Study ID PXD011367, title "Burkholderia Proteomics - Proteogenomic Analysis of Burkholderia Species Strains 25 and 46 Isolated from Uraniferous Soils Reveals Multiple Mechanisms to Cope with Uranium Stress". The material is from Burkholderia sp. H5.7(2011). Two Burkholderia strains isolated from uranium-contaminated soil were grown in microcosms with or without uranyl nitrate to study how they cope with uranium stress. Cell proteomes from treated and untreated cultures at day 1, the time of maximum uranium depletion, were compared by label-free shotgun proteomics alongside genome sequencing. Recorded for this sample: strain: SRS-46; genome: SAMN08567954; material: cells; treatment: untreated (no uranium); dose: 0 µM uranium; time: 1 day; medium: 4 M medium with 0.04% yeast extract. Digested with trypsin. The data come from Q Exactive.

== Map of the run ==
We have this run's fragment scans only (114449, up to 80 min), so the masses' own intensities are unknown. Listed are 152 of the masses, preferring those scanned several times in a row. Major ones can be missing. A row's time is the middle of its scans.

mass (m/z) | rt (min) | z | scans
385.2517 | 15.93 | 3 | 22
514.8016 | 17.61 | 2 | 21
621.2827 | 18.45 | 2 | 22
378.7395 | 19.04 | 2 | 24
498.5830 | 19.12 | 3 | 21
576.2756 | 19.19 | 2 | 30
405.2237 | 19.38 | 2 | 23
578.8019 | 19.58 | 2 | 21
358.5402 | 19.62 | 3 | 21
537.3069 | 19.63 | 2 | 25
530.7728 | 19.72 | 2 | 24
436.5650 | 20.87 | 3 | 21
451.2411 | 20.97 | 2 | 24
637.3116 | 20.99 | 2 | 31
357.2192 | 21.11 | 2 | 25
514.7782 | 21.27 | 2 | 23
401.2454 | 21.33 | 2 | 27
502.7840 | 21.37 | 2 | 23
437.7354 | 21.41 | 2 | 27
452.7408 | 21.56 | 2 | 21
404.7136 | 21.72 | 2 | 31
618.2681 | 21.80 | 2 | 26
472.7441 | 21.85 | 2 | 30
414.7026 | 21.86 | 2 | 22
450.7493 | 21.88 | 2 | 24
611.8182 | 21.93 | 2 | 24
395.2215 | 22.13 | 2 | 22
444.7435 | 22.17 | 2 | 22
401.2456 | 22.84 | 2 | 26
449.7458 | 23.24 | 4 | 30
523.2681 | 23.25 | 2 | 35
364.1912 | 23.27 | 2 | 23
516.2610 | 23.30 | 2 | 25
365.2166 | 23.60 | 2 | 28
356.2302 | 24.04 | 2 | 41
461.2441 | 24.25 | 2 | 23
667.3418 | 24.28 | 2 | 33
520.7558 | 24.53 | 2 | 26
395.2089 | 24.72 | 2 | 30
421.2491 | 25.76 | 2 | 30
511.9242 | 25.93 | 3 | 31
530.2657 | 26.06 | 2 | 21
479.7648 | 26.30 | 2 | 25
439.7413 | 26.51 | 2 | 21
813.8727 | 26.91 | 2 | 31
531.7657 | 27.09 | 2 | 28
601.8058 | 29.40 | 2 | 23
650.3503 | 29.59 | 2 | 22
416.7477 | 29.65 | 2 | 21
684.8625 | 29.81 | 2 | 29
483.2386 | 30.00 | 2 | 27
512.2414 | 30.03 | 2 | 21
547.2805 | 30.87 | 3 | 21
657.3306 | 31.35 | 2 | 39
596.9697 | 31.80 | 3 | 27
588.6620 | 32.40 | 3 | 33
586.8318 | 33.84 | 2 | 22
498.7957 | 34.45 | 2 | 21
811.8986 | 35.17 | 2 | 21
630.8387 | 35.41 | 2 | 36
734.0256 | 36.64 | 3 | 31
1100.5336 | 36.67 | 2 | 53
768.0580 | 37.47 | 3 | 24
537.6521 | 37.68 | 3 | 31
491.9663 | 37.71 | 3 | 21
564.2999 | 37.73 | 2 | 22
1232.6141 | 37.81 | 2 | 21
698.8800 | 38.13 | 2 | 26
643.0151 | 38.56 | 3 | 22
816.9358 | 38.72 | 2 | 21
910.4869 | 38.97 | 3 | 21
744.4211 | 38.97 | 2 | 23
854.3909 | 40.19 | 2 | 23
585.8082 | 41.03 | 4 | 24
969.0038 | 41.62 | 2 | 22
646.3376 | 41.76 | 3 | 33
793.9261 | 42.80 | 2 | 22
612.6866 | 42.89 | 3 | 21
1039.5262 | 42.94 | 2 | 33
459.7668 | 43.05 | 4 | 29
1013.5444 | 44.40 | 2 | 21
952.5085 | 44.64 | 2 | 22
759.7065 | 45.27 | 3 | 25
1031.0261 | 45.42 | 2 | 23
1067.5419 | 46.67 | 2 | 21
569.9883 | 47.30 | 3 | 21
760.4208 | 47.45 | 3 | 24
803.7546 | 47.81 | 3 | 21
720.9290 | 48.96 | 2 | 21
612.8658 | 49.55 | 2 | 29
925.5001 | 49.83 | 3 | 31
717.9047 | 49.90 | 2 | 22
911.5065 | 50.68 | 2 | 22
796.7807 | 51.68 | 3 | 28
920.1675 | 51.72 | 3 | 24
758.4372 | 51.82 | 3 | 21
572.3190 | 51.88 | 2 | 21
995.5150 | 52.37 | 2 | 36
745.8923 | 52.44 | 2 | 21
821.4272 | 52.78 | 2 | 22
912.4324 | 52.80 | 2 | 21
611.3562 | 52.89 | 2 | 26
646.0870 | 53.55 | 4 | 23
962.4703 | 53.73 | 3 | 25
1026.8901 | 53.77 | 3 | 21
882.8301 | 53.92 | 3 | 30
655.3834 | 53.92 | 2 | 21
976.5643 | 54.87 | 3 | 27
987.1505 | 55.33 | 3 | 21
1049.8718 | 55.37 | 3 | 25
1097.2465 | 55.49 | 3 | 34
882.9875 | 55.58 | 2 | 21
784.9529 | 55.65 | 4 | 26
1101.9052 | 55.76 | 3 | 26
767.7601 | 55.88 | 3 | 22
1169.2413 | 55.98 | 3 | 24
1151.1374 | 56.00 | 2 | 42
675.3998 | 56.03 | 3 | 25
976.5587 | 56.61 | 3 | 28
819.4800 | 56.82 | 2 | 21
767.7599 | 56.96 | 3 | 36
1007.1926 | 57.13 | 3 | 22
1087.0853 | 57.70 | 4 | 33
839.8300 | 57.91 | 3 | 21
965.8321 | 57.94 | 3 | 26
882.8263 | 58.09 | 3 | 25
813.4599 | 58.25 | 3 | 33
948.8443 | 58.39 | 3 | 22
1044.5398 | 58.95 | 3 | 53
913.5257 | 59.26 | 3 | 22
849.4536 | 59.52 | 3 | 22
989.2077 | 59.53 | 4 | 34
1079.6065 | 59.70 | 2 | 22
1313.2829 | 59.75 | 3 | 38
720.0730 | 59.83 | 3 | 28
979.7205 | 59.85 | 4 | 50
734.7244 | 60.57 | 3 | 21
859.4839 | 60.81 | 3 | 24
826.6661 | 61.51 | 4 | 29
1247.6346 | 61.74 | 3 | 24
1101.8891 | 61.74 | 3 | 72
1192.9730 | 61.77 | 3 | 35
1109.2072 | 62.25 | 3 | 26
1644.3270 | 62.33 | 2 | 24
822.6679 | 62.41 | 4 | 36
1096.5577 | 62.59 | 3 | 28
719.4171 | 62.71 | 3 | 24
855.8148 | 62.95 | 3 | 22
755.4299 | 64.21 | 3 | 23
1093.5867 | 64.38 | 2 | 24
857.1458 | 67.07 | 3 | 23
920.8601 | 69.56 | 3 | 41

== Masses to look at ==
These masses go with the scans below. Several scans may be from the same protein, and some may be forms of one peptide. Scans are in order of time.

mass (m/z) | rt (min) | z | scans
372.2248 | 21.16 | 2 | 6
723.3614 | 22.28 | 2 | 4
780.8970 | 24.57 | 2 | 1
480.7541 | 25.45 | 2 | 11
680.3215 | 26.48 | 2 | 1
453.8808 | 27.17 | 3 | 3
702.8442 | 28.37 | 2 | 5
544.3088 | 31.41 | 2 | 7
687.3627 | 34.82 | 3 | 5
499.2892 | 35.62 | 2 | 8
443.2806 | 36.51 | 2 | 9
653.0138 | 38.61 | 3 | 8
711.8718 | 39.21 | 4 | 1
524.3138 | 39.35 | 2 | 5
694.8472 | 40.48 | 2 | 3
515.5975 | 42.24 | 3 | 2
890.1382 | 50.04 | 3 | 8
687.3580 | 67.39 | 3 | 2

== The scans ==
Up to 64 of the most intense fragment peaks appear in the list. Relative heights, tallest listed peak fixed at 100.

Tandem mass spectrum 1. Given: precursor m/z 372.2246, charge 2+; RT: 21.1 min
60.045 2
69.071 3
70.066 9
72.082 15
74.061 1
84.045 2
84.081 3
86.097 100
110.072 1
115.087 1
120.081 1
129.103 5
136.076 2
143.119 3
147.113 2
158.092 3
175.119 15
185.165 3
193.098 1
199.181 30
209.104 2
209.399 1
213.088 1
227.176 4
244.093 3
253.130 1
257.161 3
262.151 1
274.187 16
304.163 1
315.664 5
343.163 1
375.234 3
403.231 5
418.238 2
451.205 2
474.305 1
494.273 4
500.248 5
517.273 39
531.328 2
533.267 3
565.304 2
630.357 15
Candidates: not identified

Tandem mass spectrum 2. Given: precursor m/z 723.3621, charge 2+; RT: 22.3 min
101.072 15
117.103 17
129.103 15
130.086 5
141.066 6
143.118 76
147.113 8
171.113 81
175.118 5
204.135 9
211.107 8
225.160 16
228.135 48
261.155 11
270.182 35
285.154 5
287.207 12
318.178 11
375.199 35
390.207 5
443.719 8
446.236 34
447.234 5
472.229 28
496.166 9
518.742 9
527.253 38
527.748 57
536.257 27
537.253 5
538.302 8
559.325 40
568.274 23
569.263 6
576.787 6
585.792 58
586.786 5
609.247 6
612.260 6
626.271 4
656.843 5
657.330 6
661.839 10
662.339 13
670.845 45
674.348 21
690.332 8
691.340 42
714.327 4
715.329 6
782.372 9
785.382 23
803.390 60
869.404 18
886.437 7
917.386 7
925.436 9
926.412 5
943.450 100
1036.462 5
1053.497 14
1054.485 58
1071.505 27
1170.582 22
Candidates:
* GIVQGM[Carbamidomethyl]EDIAGGGGK, probability 65%
From: Elongation factor G (fusA, A0AAQ0FG70, Burkholderia cepacia), if the peptide is right
Annotation: imm Q 101.07; y1-H2O 129.10; y1-NH3 130.09; a2 143.12; y1 147.11; b2 171.11; y2 204.14; int. VQ 228.14; y3 261.16; b3 270.18; int. VQG 285.15; y4 318.18; y5 375.20; y6 446.24; y7 559.33; y8 674.35; y9-H2O 785.38; y9 803.39; b10-H2O 1053.50; b10-NH3 1054.49; b10 1071.51

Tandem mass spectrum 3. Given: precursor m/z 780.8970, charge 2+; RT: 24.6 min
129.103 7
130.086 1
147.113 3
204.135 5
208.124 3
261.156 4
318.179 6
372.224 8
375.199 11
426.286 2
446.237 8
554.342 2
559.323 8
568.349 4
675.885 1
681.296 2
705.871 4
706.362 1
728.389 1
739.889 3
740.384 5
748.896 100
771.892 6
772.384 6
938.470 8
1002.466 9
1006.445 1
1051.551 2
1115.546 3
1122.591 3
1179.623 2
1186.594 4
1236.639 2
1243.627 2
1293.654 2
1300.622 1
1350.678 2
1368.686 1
Candidates:
* RGIVQGM[Oxidation]EDIAGGGGK, probability 99%
From: Elongation factor G (fusA, A0AAQ0FG70, Burkholderia cepacia)
Annotation: y1-H2O 129.10; y1-NH3 130.09; y1 147.11; y2 204.14; y3 261.16; y4 318.18; y5 375.20; b4 426.29; y6 446.24; b5 554.34; y7 559.32; b7-H2O 740.38; precursor-CH4SO(2+) 748.90; precursor-H2O(2+) 771.89; precursor-NH3(2+) 772.38; b9-CH4SO 938.47; b9 1002.47; b10-CH4SO 1051.55; b10 1115.55; b11-CH4SO 1122.59; b11 1186.59; b13-CH4SO 1236.64; b12 1243.63; b14-CH4SO 1293.65; b13 1300.62; b15-CH4SO 1350.68

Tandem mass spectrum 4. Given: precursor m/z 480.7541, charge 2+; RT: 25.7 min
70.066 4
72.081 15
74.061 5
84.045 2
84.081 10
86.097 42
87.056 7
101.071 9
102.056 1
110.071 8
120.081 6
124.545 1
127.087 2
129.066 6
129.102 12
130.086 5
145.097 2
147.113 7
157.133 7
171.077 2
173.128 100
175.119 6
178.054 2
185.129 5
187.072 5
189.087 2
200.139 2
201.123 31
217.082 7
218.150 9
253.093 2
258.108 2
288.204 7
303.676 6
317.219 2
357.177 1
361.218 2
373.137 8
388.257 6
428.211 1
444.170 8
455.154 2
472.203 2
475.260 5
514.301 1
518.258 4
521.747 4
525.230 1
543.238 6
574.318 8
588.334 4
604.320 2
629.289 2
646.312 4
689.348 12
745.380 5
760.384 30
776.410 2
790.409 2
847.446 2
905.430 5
Candidates:
* SLADADAVAK, probability 99%
From: Uncharacterized protein (WT26_05595, A0A1B4PNS4, Burkholderia cepacia)
Annotation: imm V 72.08; imm K-NH3 84.08; imm L/I 86.10; y1-H2O 129.10; y1-NH3 130.09; y1 147.11; int. LA-CO 157.13; a2 173.13; int. LA 185.13; int. AD 187.07; y2-H2O 200.14; b2 201.12; y2 218.15; int. ADA 258.11; y3 317.22; int. ADAV 357.18; int. ADAD 373.14; y4 388.26; y6 574.32; y7 689.35; y8 760.38
Further peaks fit a co-eluting peptide: GATAVHDSDLNSVR [z=3] - b2 129.07; y1 175.12; y3 361.22; y4 475.26; y7 790.41; y8 905.43

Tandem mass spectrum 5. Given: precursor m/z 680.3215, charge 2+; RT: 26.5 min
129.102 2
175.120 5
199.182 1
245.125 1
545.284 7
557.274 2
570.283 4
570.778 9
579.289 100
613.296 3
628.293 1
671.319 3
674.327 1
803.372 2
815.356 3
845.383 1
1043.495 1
Candidates:
* SDPTREEPWSR, probability 99%
From: Uncharacterized protein (WT26_05595, A0A1B4PNS4, Burkholderia cepacia)
Annotation: y1 175.12; y2-NH3 245.13; y4 545.28; b5 557.27; y9-H2O(2+) 570.28; y9-NH3(2+) 570.78; y9(2+) 579.29; int. PTREE 613.30; y10-NH3(2+) 628.29; precursor-H2O(2+) 671.32; y5 674.33; y6 803.37; b7 815.36; y8-NH3 1043.50

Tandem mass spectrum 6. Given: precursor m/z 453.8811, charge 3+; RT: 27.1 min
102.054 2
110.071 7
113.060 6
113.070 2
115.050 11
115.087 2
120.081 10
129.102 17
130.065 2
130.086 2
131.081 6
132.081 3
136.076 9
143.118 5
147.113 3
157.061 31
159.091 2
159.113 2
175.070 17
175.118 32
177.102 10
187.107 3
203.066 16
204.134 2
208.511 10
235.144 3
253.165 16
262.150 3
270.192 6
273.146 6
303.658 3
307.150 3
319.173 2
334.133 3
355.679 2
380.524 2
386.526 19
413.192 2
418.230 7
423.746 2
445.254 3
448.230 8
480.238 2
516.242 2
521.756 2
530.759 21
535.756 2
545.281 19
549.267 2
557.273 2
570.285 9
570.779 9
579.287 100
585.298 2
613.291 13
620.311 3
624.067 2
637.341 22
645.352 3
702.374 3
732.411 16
Same neutral mass as scan 5, in a different charge state. Recurring here: scan 5's y1, y4 and y9(2+).
Candidates:
* SDPTREEPWSR, probability 99%
From: Uncharacterized protein (WT26_05595, A0A1B4PNS4, Burkholderia cepacia)
Annotation: imm E 102.05; imm W 159.09; a2 175.07; y1 175.12; b2 203.07; y2 262.15; y4(2+) 273.15; y9(3+) 386.53; y3 448.23; y7(2+) 480.24; int. TREE 516.24; y8-H2O(2+) 521.76; y8(2+) 530.76; y4 545.28; y9-H2O(2+) 570.29; y9-NH3(2+) 570.78; y9(2+) 579.29; int. PTREE 613.29

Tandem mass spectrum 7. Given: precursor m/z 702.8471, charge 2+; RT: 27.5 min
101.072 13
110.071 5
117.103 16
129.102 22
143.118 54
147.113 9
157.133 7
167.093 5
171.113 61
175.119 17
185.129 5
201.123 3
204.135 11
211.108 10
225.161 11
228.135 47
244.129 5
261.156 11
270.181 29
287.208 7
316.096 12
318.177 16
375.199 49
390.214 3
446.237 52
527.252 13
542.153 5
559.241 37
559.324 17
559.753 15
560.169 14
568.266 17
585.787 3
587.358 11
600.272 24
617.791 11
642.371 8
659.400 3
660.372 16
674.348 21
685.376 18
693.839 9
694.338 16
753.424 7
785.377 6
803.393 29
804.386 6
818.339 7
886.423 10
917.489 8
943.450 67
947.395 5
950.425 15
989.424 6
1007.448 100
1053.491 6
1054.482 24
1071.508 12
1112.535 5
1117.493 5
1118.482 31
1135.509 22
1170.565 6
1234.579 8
Against scan 3, this peptide measures about 156.10 Da lighter. Recurring here: that scan's y1, y2, y3, y4, y5, y6 and y7. Shifted by that mass: that scan's b4 to 270.18 (b3 here).
Candidates:
* GIVQGM[Oxidation]EDIAGGGGK, probability 99%
From: Elongation factor G (fusA, A0AAQ0FG70, Burkholderia cepacia)
Annotation: imm Q 101.07; y1-H2O 129.10; a2 143.12; y1 147.11; int. IA-CO 157.13; b2 171.11; int. IA 185.13; y2 204.14; int. VQ 228.14; y3-NH3 244.13; y3 261.16; b3 270.18; y4 318.18; y5 375.20; y6 446.24; y7 559.32; y13(2+) 617.79; y8 674.35; precursor-H2O(2+) 693.84; precursor-NH3(2+) 694.34; y9-H2O 785.38; y9 803.39; y10-CH4SO 886.42; y11-CH4SO 943.45; y10 950.43; y11 1007.45; y12-CH4SO 1071.51; y12-H2O 1117.49; y12-NH3 1118.48; y12 1135.51; y13 1234.58

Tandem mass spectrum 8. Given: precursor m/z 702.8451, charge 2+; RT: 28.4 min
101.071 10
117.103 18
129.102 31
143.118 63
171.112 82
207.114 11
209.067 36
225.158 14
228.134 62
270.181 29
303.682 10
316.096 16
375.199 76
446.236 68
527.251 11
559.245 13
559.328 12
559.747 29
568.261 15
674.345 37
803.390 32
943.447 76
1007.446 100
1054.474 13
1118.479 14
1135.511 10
Same precursor as scan 7. Shared peaks include scan 7's b3, y5, y6, y7, y8, y9, y11 and y12.
Candidates:
* GIVQGM[Oxidation]EDIAGGGGK, probability 99%
From: Elongation factor G (fusA, A0AAQ0FG70, Burkholderia cepacia)
Annotation: imm Q 101.07; y1-H2O 129.10; a2 143.12; b2 171.11; int. VQ 228.13; b3 270.18; y5 375.20; y6 446.24; y12-H2O(2+) 559.25; y7 559.33; y12-NH3(2+) 559.75; y12(2+) 568.26; y8 674.35; y9 803.39; y11-CH4SO 943.45; y11 1007.45; y12-NH3 1118.48; y12 1135.51

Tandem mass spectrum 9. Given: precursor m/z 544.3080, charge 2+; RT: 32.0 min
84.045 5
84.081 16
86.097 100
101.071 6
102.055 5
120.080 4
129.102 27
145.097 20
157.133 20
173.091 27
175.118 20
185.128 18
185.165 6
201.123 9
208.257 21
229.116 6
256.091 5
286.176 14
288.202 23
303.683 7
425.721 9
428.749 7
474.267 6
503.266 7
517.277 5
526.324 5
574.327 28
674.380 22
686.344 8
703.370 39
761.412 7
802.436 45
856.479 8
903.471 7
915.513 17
Candidates:
* IATQSLGELR, probability 99%
From: Uncharacterized protein (WT26_05595, A0A1B4PNS4, Burkholderia cepacia)
Annotation: imm E-H2O 84.05; imm L/I 86.10; imm Q 101.07; imm E 102.06; int. AT-CO 145.10; a2 157.13; int. AT 173.09; y1 175.12; b2 185.13; int. SL 201.12; b3 286.18; y2 288.20; y4 474.27; y6 674.38; y7 802.44

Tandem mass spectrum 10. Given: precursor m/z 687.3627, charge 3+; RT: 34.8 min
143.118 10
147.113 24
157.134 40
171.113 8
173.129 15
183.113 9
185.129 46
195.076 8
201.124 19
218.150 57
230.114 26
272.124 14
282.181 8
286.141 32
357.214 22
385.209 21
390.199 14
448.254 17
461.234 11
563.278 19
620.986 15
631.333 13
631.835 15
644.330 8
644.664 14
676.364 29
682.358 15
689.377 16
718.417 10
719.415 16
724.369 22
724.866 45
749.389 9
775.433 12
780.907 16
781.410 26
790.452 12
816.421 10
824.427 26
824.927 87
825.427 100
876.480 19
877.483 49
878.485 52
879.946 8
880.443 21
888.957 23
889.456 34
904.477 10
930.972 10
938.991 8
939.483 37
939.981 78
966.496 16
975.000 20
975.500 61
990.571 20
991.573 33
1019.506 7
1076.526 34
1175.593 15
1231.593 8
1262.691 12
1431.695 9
Candidates:
* IATQSLGELRQDSSLAGDAK, probability 90%
From: a variant or close relative of Uncharacterized protein (WT26_05595, A0A1B4PNS4, Burkholderia cepacia)
Annotation: y1 147.11; a2 157.13; b2 185.13; y2-NH3 201.12; y2 218.15; y4 390.20; y5 461.23; y7-NH3 644.33

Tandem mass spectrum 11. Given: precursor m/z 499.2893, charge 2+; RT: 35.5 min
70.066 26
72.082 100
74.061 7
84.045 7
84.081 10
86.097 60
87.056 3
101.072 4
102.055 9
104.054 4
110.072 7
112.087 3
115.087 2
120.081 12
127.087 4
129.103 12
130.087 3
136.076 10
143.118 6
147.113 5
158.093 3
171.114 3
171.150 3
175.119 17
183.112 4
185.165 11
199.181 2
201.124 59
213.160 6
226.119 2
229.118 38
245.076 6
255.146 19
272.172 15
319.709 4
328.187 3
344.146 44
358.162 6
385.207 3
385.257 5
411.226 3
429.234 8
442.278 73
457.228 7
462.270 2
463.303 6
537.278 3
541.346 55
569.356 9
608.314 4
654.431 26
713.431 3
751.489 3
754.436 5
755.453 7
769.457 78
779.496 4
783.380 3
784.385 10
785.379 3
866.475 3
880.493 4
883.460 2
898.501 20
Candidates: not identified

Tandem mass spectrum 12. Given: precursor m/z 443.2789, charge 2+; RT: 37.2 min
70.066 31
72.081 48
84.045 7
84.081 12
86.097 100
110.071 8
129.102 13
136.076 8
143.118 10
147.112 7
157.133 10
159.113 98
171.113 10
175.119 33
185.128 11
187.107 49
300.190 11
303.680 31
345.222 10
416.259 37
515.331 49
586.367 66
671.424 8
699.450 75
Candidates:
* SVLAVAGLR, probability 99%
From: Uncharacterized protein (WT26_05595, A0A1B4PNS4, Burkholderia cepacia)
Annotation: imm V 72.08; imm L/I 86.10; int. AV-CO 143.12; int. LA-CO 157.13; a2 159.11; int. AV 171.11; y1 175.12; int. LA 185.13; b2 187.11; b3 300.19; y3 345.22; y4 416.26; y5 515.33; y6 586.37; y7 699.45

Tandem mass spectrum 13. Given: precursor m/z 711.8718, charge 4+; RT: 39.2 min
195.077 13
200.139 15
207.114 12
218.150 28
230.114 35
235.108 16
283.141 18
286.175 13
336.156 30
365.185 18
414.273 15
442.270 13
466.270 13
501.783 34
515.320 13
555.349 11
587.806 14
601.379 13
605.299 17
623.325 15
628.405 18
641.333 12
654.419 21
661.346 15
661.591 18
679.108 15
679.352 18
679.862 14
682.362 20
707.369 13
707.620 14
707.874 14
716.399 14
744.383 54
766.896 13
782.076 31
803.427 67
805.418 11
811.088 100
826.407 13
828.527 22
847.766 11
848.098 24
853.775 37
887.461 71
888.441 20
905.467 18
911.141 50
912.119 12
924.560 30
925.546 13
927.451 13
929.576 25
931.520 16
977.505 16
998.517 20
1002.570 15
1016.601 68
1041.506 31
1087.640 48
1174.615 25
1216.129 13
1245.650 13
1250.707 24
Relative to scan 10, this peptide measures about 784.39 Da heavier. Shared peaks include scan 10's y2. Moved by the same mass: scan 10's y1 to 931.52 (y9 here), y4 to 1174.62 (y12 here), y5 to 1245.65 (y13 here).
Candidates:
* IATQSLGELRQDSSLAGDAKSDAQALAK, probability 99%
From: a variant or close relative of Uncharacterized protein (WT26_05595, A0A1B4PNS4, Burkholderia cepacia)
Annotation: y2-H2O 200.14; y2 218.15; int. TQ 230.11; b3 286.18; y9(2+) 466.27; y10(2+) 501.78; y12(2+) 587.81; y13(2+) 623.33; y14(2+) 679.86; y20(3+) 682.36; precursor-H2O(4+) 707.37; precursor-NH3(4+) 707.62; precursor-NH3(4+) iso1 707.87; y7 716.40; y22(3+) 744.38; y16(2+) 766.90; y23(3+) 782.08; y8 803.43; y24(3+) 811.09; y25(3+) 853.78; y26(3+) 887.46; y18(2+) 888.44; y27(3+) 911.14; y9 931.52; y10 1002.57; y12 1174.62; y24(2+) 1216.13; y13 1245.65

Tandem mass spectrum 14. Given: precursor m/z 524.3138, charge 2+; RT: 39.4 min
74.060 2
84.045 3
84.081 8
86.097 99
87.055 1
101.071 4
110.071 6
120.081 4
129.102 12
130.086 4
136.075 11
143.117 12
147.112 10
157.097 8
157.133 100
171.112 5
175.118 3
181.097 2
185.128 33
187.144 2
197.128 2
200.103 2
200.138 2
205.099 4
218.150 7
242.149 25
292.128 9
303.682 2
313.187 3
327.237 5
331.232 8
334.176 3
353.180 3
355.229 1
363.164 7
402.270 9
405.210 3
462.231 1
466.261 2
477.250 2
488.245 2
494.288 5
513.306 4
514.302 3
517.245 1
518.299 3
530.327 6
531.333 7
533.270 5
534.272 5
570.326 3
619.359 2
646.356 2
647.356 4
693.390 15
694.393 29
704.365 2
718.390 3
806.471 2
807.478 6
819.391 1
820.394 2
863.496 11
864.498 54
Candidates:
* ALGLYQALAK, probability 99%
From: Uncharacterized protein (WT26_05595, A0A1B4PNS4, Burkholderia cepacia)
Annotation: imm Q-NH3 84.05; imm K-NH3 84.08; imm L/I 86.10; imm Q 101.07; y1-H2O 129.10; y1-NH3 130.09; imm Y 136.08; int. LG-CO 143.12; y1 147.11; a2 157.13; int. LG 171.11; b2 185.13; int. QA 200.10; y2-H2O 200.14; y2 218.15; b3 242.15; int. YQ 292.13; int. QAL 313.19; a4 327.24; y3 331.23; int. GLY 334.18; b4 355.23; int. YQA 363.16; y4 402.27; int. LYQ 405.21; int. GLYQ 462.23; y5-NH3 513.31; b5 518.30; y5 530.33; b6 646.36; y6 693.39; y7 806.47; y8 863.50

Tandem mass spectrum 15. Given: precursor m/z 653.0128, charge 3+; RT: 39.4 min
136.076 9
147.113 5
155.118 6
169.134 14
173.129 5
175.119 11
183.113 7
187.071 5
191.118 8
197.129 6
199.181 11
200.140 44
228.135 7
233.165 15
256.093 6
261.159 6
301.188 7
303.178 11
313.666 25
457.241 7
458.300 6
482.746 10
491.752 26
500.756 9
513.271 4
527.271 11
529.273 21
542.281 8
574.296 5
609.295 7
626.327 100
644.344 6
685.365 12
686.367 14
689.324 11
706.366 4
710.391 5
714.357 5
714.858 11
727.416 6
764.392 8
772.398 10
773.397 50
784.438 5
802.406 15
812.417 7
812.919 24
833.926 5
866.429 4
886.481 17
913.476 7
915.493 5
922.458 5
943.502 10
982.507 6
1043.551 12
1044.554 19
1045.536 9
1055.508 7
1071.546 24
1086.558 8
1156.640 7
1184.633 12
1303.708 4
Candidates:
* QLRDTLGESALFPPEQR, probability 99%
From: Uncharacterized protein (WT26_05595, A0A1B4PNS4, Burkholderia cepacia)
Annotation: y1 175.12; int. GE 187.07; b3-NH3(2+) 191.12; int. LF-CO 233.17; int. LF 261.16; y2 303.18; y5(2+) 313.67; b8(2+) 457.24; b9-H2O(2+) 491.75; b9(2+) 500.76; b10-H2O(2+) 527.27; y4 529.27; y5-NH3 609.30; y5 626.33; b13-NH3(2+) 706.37; b6-NH3 710.39; y13-NH3(2+) 714.36; b6 727.42; y6 773.40; b7 784.44; y7 886.48; b8 913.48; b9-H2O 982.51; a10 1043.55; y9 1044.55; b10 1071.55; a11 1156.64; b11 1184.63
Further peaks fit a co-eluting peptide: AFGNLLDEAQAR [z=2] - y5 574.30; y6 689.32; y7 802.41; y8 915.49; y10 1086.56

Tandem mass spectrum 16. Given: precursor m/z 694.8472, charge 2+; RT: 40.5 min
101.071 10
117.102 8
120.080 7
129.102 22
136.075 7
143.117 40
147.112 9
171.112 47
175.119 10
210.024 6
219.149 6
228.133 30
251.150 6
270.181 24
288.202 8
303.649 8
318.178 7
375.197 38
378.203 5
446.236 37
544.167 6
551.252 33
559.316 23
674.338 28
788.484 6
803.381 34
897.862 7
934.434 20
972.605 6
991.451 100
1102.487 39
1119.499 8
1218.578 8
Compared with scan 8, the neutral mass is about 16.00 Da lighter. Shared peaks include scan 8's b2, b3, y5, y6, y7, y8 and y9. Moved by the same mass: scan 8's y11 to 991.45, y12 to 1119.50.
Candidates:
* GIVQGMEDIAGGGGK, probability 99%
From: Elongation factor G (fusA, A0AAQ0FG70, Burkholderia cepacia)
Annotation: imm Q 101.07; y1-H2O 129.10; a2 143.12; y1 147.11; b2 171.11; int. VQ 228.13; b3 270.18; y4 318.18; y5 375.20; y6 446.24; y12-H2O(2+) 551.25; y7 559.32; y8 674.34; y9 803.38; y10 934.43; y11 991.45; y12-NH3 1102.49; y12 1119.50; y13 1218.58

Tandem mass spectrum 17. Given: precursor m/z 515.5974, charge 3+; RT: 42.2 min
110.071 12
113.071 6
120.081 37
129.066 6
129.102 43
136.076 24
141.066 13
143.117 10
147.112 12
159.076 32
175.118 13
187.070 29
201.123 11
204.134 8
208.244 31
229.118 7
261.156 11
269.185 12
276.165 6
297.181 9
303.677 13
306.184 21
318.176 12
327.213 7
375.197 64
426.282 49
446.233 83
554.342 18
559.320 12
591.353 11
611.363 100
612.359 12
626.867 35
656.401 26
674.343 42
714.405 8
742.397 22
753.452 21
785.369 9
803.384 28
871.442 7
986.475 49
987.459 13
Against scan 3, this peptide measures about 16.01 Da lighter. Recurring here: scan 3's b5, y1, y2, y3, y4, y5, y6 and y7. Shifted by that mass: scan 3's b9 to 986.48.
Candidates:
* RGIVQGMEDIAGGGGK, probability 99%
From: Elongation factor G (fusA, A0AAQ0FG70, Burkholderia cepacia)
Annotation: int. AG 129.07; y1-H2O 129.10; y1 147.11; int. DI-CO 201.12; y2 204.13; int. DI 229.12; y3 261.16; b6-H2O(2+) 297.18; b6(2+) 306.18; y4 318.18; b3 327.21; y5 375.20; b4 426.28; y6 446.23; b5 554.34; y7 559.32; b6 611.36; y8 674.34; a7 714.41; b7 742.40; y9-H2O 785.37; y9 803.38; b8 871.44; b9 986.48

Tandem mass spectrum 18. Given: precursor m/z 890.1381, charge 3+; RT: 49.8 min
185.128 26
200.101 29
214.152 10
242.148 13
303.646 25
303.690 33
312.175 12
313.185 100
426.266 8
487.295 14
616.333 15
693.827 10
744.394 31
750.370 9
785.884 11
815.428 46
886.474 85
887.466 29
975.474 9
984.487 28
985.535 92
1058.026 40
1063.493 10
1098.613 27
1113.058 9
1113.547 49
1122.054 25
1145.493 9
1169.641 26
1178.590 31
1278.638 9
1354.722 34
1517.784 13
Candidates:
* IAQIQFAQNHYGQAIVAAQEALQR, probability 99%
From: Uncharacterized protein (WT26_05595, A0A1B4PNS4, Burkholderia cepacia)
Annotation: b2 185.13; int. AQ 200.10; int. QI-CO 214.15; int. QI 242.15; b3 313.19; b4 426.27; y4 487.30; y5 616.33; y6 744.39; b13(2+) 750.37; b14(2+) 785.88; y7 815.43; y8 886.47; y18-H2O(2+) 975.47; y18(2+) 984.49; y9 985.54; y19(2+) 1058.03; y10 1098.61; y20-H2O(2+) 1113.06; y20-NH3(2+) 1113.55; y20(2+) 1122.05; y11 1169.64; y21(2+) 1178.59; y13 1354.72; y14 1517.78

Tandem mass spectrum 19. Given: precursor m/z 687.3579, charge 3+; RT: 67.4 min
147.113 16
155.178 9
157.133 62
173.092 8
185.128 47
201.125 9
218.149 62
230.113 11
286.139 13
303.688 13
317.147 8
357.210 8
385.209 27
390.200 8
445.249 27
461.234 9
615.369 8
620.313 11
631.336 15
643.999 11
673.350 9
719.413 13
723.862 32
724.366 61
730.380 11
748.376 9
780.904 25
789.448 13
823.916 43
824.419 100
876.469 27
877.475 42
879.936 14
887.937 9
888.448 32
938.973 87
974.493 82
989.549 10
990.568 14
Same precursor as scan 10, but 33 min later. The peaks in common include scan 10's b2, y1, y2, y4 and y5.
Candidates:
* IATQSLGELRQDSSLAGDAK, probability 90%
From: a variant or close relative of Uncharacterized protein (WT26_05595, A0A1B4PNS4, Burkholderia cepacia)
Annotation: y1 147.11; a2 157.13; b2 185.13; y2-NH3 201.13; y2 218.15; int. TQS 317.15; y4 390.20; y5 461.23; y14(2+) 723.86; y8-H2O 730.38; y8 748.38; y16(2+) 823.92; y17(2+) 887.94

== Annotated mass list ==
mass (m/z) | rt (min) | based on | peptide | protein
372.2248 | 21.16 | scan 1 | unknown | -
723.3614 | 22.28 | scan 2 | GIVQGM[Carbamidomethyl]EDIAGGGGK (uncertain) | fusA, if the peptide is right
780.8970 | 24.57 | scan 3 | RGIVQGM[Oxidation]EDIAGGGGK | fusA
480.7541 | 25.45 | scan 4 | SLADADAVAK | Uncharacterized protein (A0A1B4PNS4)
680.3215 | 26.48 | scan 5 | SDPTREEPWSR | Uncharacterized protein (A0A1B4PNS4)
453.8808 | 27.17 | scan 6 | SDPTREEPWSR | Uncharacterized protein (A0A1B4PNS4)
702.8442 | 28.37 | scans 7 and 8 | GIVQGM[Oxidation]EDIAGGGGK | fusA
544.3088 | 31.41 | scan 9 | IATQSLGELR | Uncharacterized protein (A0A1B4PNS4)
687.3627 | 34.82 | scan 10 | IATQSLGELRQDSSLAGDAK | a variant or close relative of Uncharacterized protein (A0A1B4PNS4)
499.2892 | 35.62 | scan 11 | unknown | -
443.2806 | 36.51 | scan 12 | SVLAVAGLR | Uncharacterized protein (A0A1B4PNS4)
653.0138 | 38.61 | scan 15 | QLRDTLGESALFPPEQR | Uncharacterized protein (A0A1B4PNS4)
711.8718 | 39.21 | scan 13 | IATQSLGELRQDSSLAGDAKSDAQALAK | a variant or close relative of Uncharacterized protein (A0A1B4PNS4)
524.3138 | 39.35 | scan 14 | ALGLYQALAK | Uncharacterized protein (A0A1B4PNS4)
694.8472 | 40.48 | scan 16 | GIVQGMEDIAGGGGK | fusA
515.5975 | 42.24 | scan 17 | RGIVQGMEDIAGGGGK | fusA
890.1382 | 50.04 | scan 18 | IAQIQFAQNHYGQAIVAAQEALQR | Uncharacterized protein (A0A1B4PNS4)
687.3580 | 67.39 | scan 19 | IATQSLGELRQDSSLAGDAK | a variant or close relative of Uncharacterized protein (A0A1B4PNS4)

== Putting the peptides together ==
- Scans 3, 7, 8, 16 and 17: 2 peptides of Elongation factor G (fusA, A0AAQ0FG70, Burkholderia cepacia). These scans cover residues 636-651 of its 703 residues. Scan 2 may belong here too.
- Scans 4, 5, 6, 9, 10, 12, 13, 14, 15, 18 and 19: 9 peptides of Uncharacterized protein (WT26_05595, A0A1B4PNS4, Burkholderia cepacia) or of its close relatives.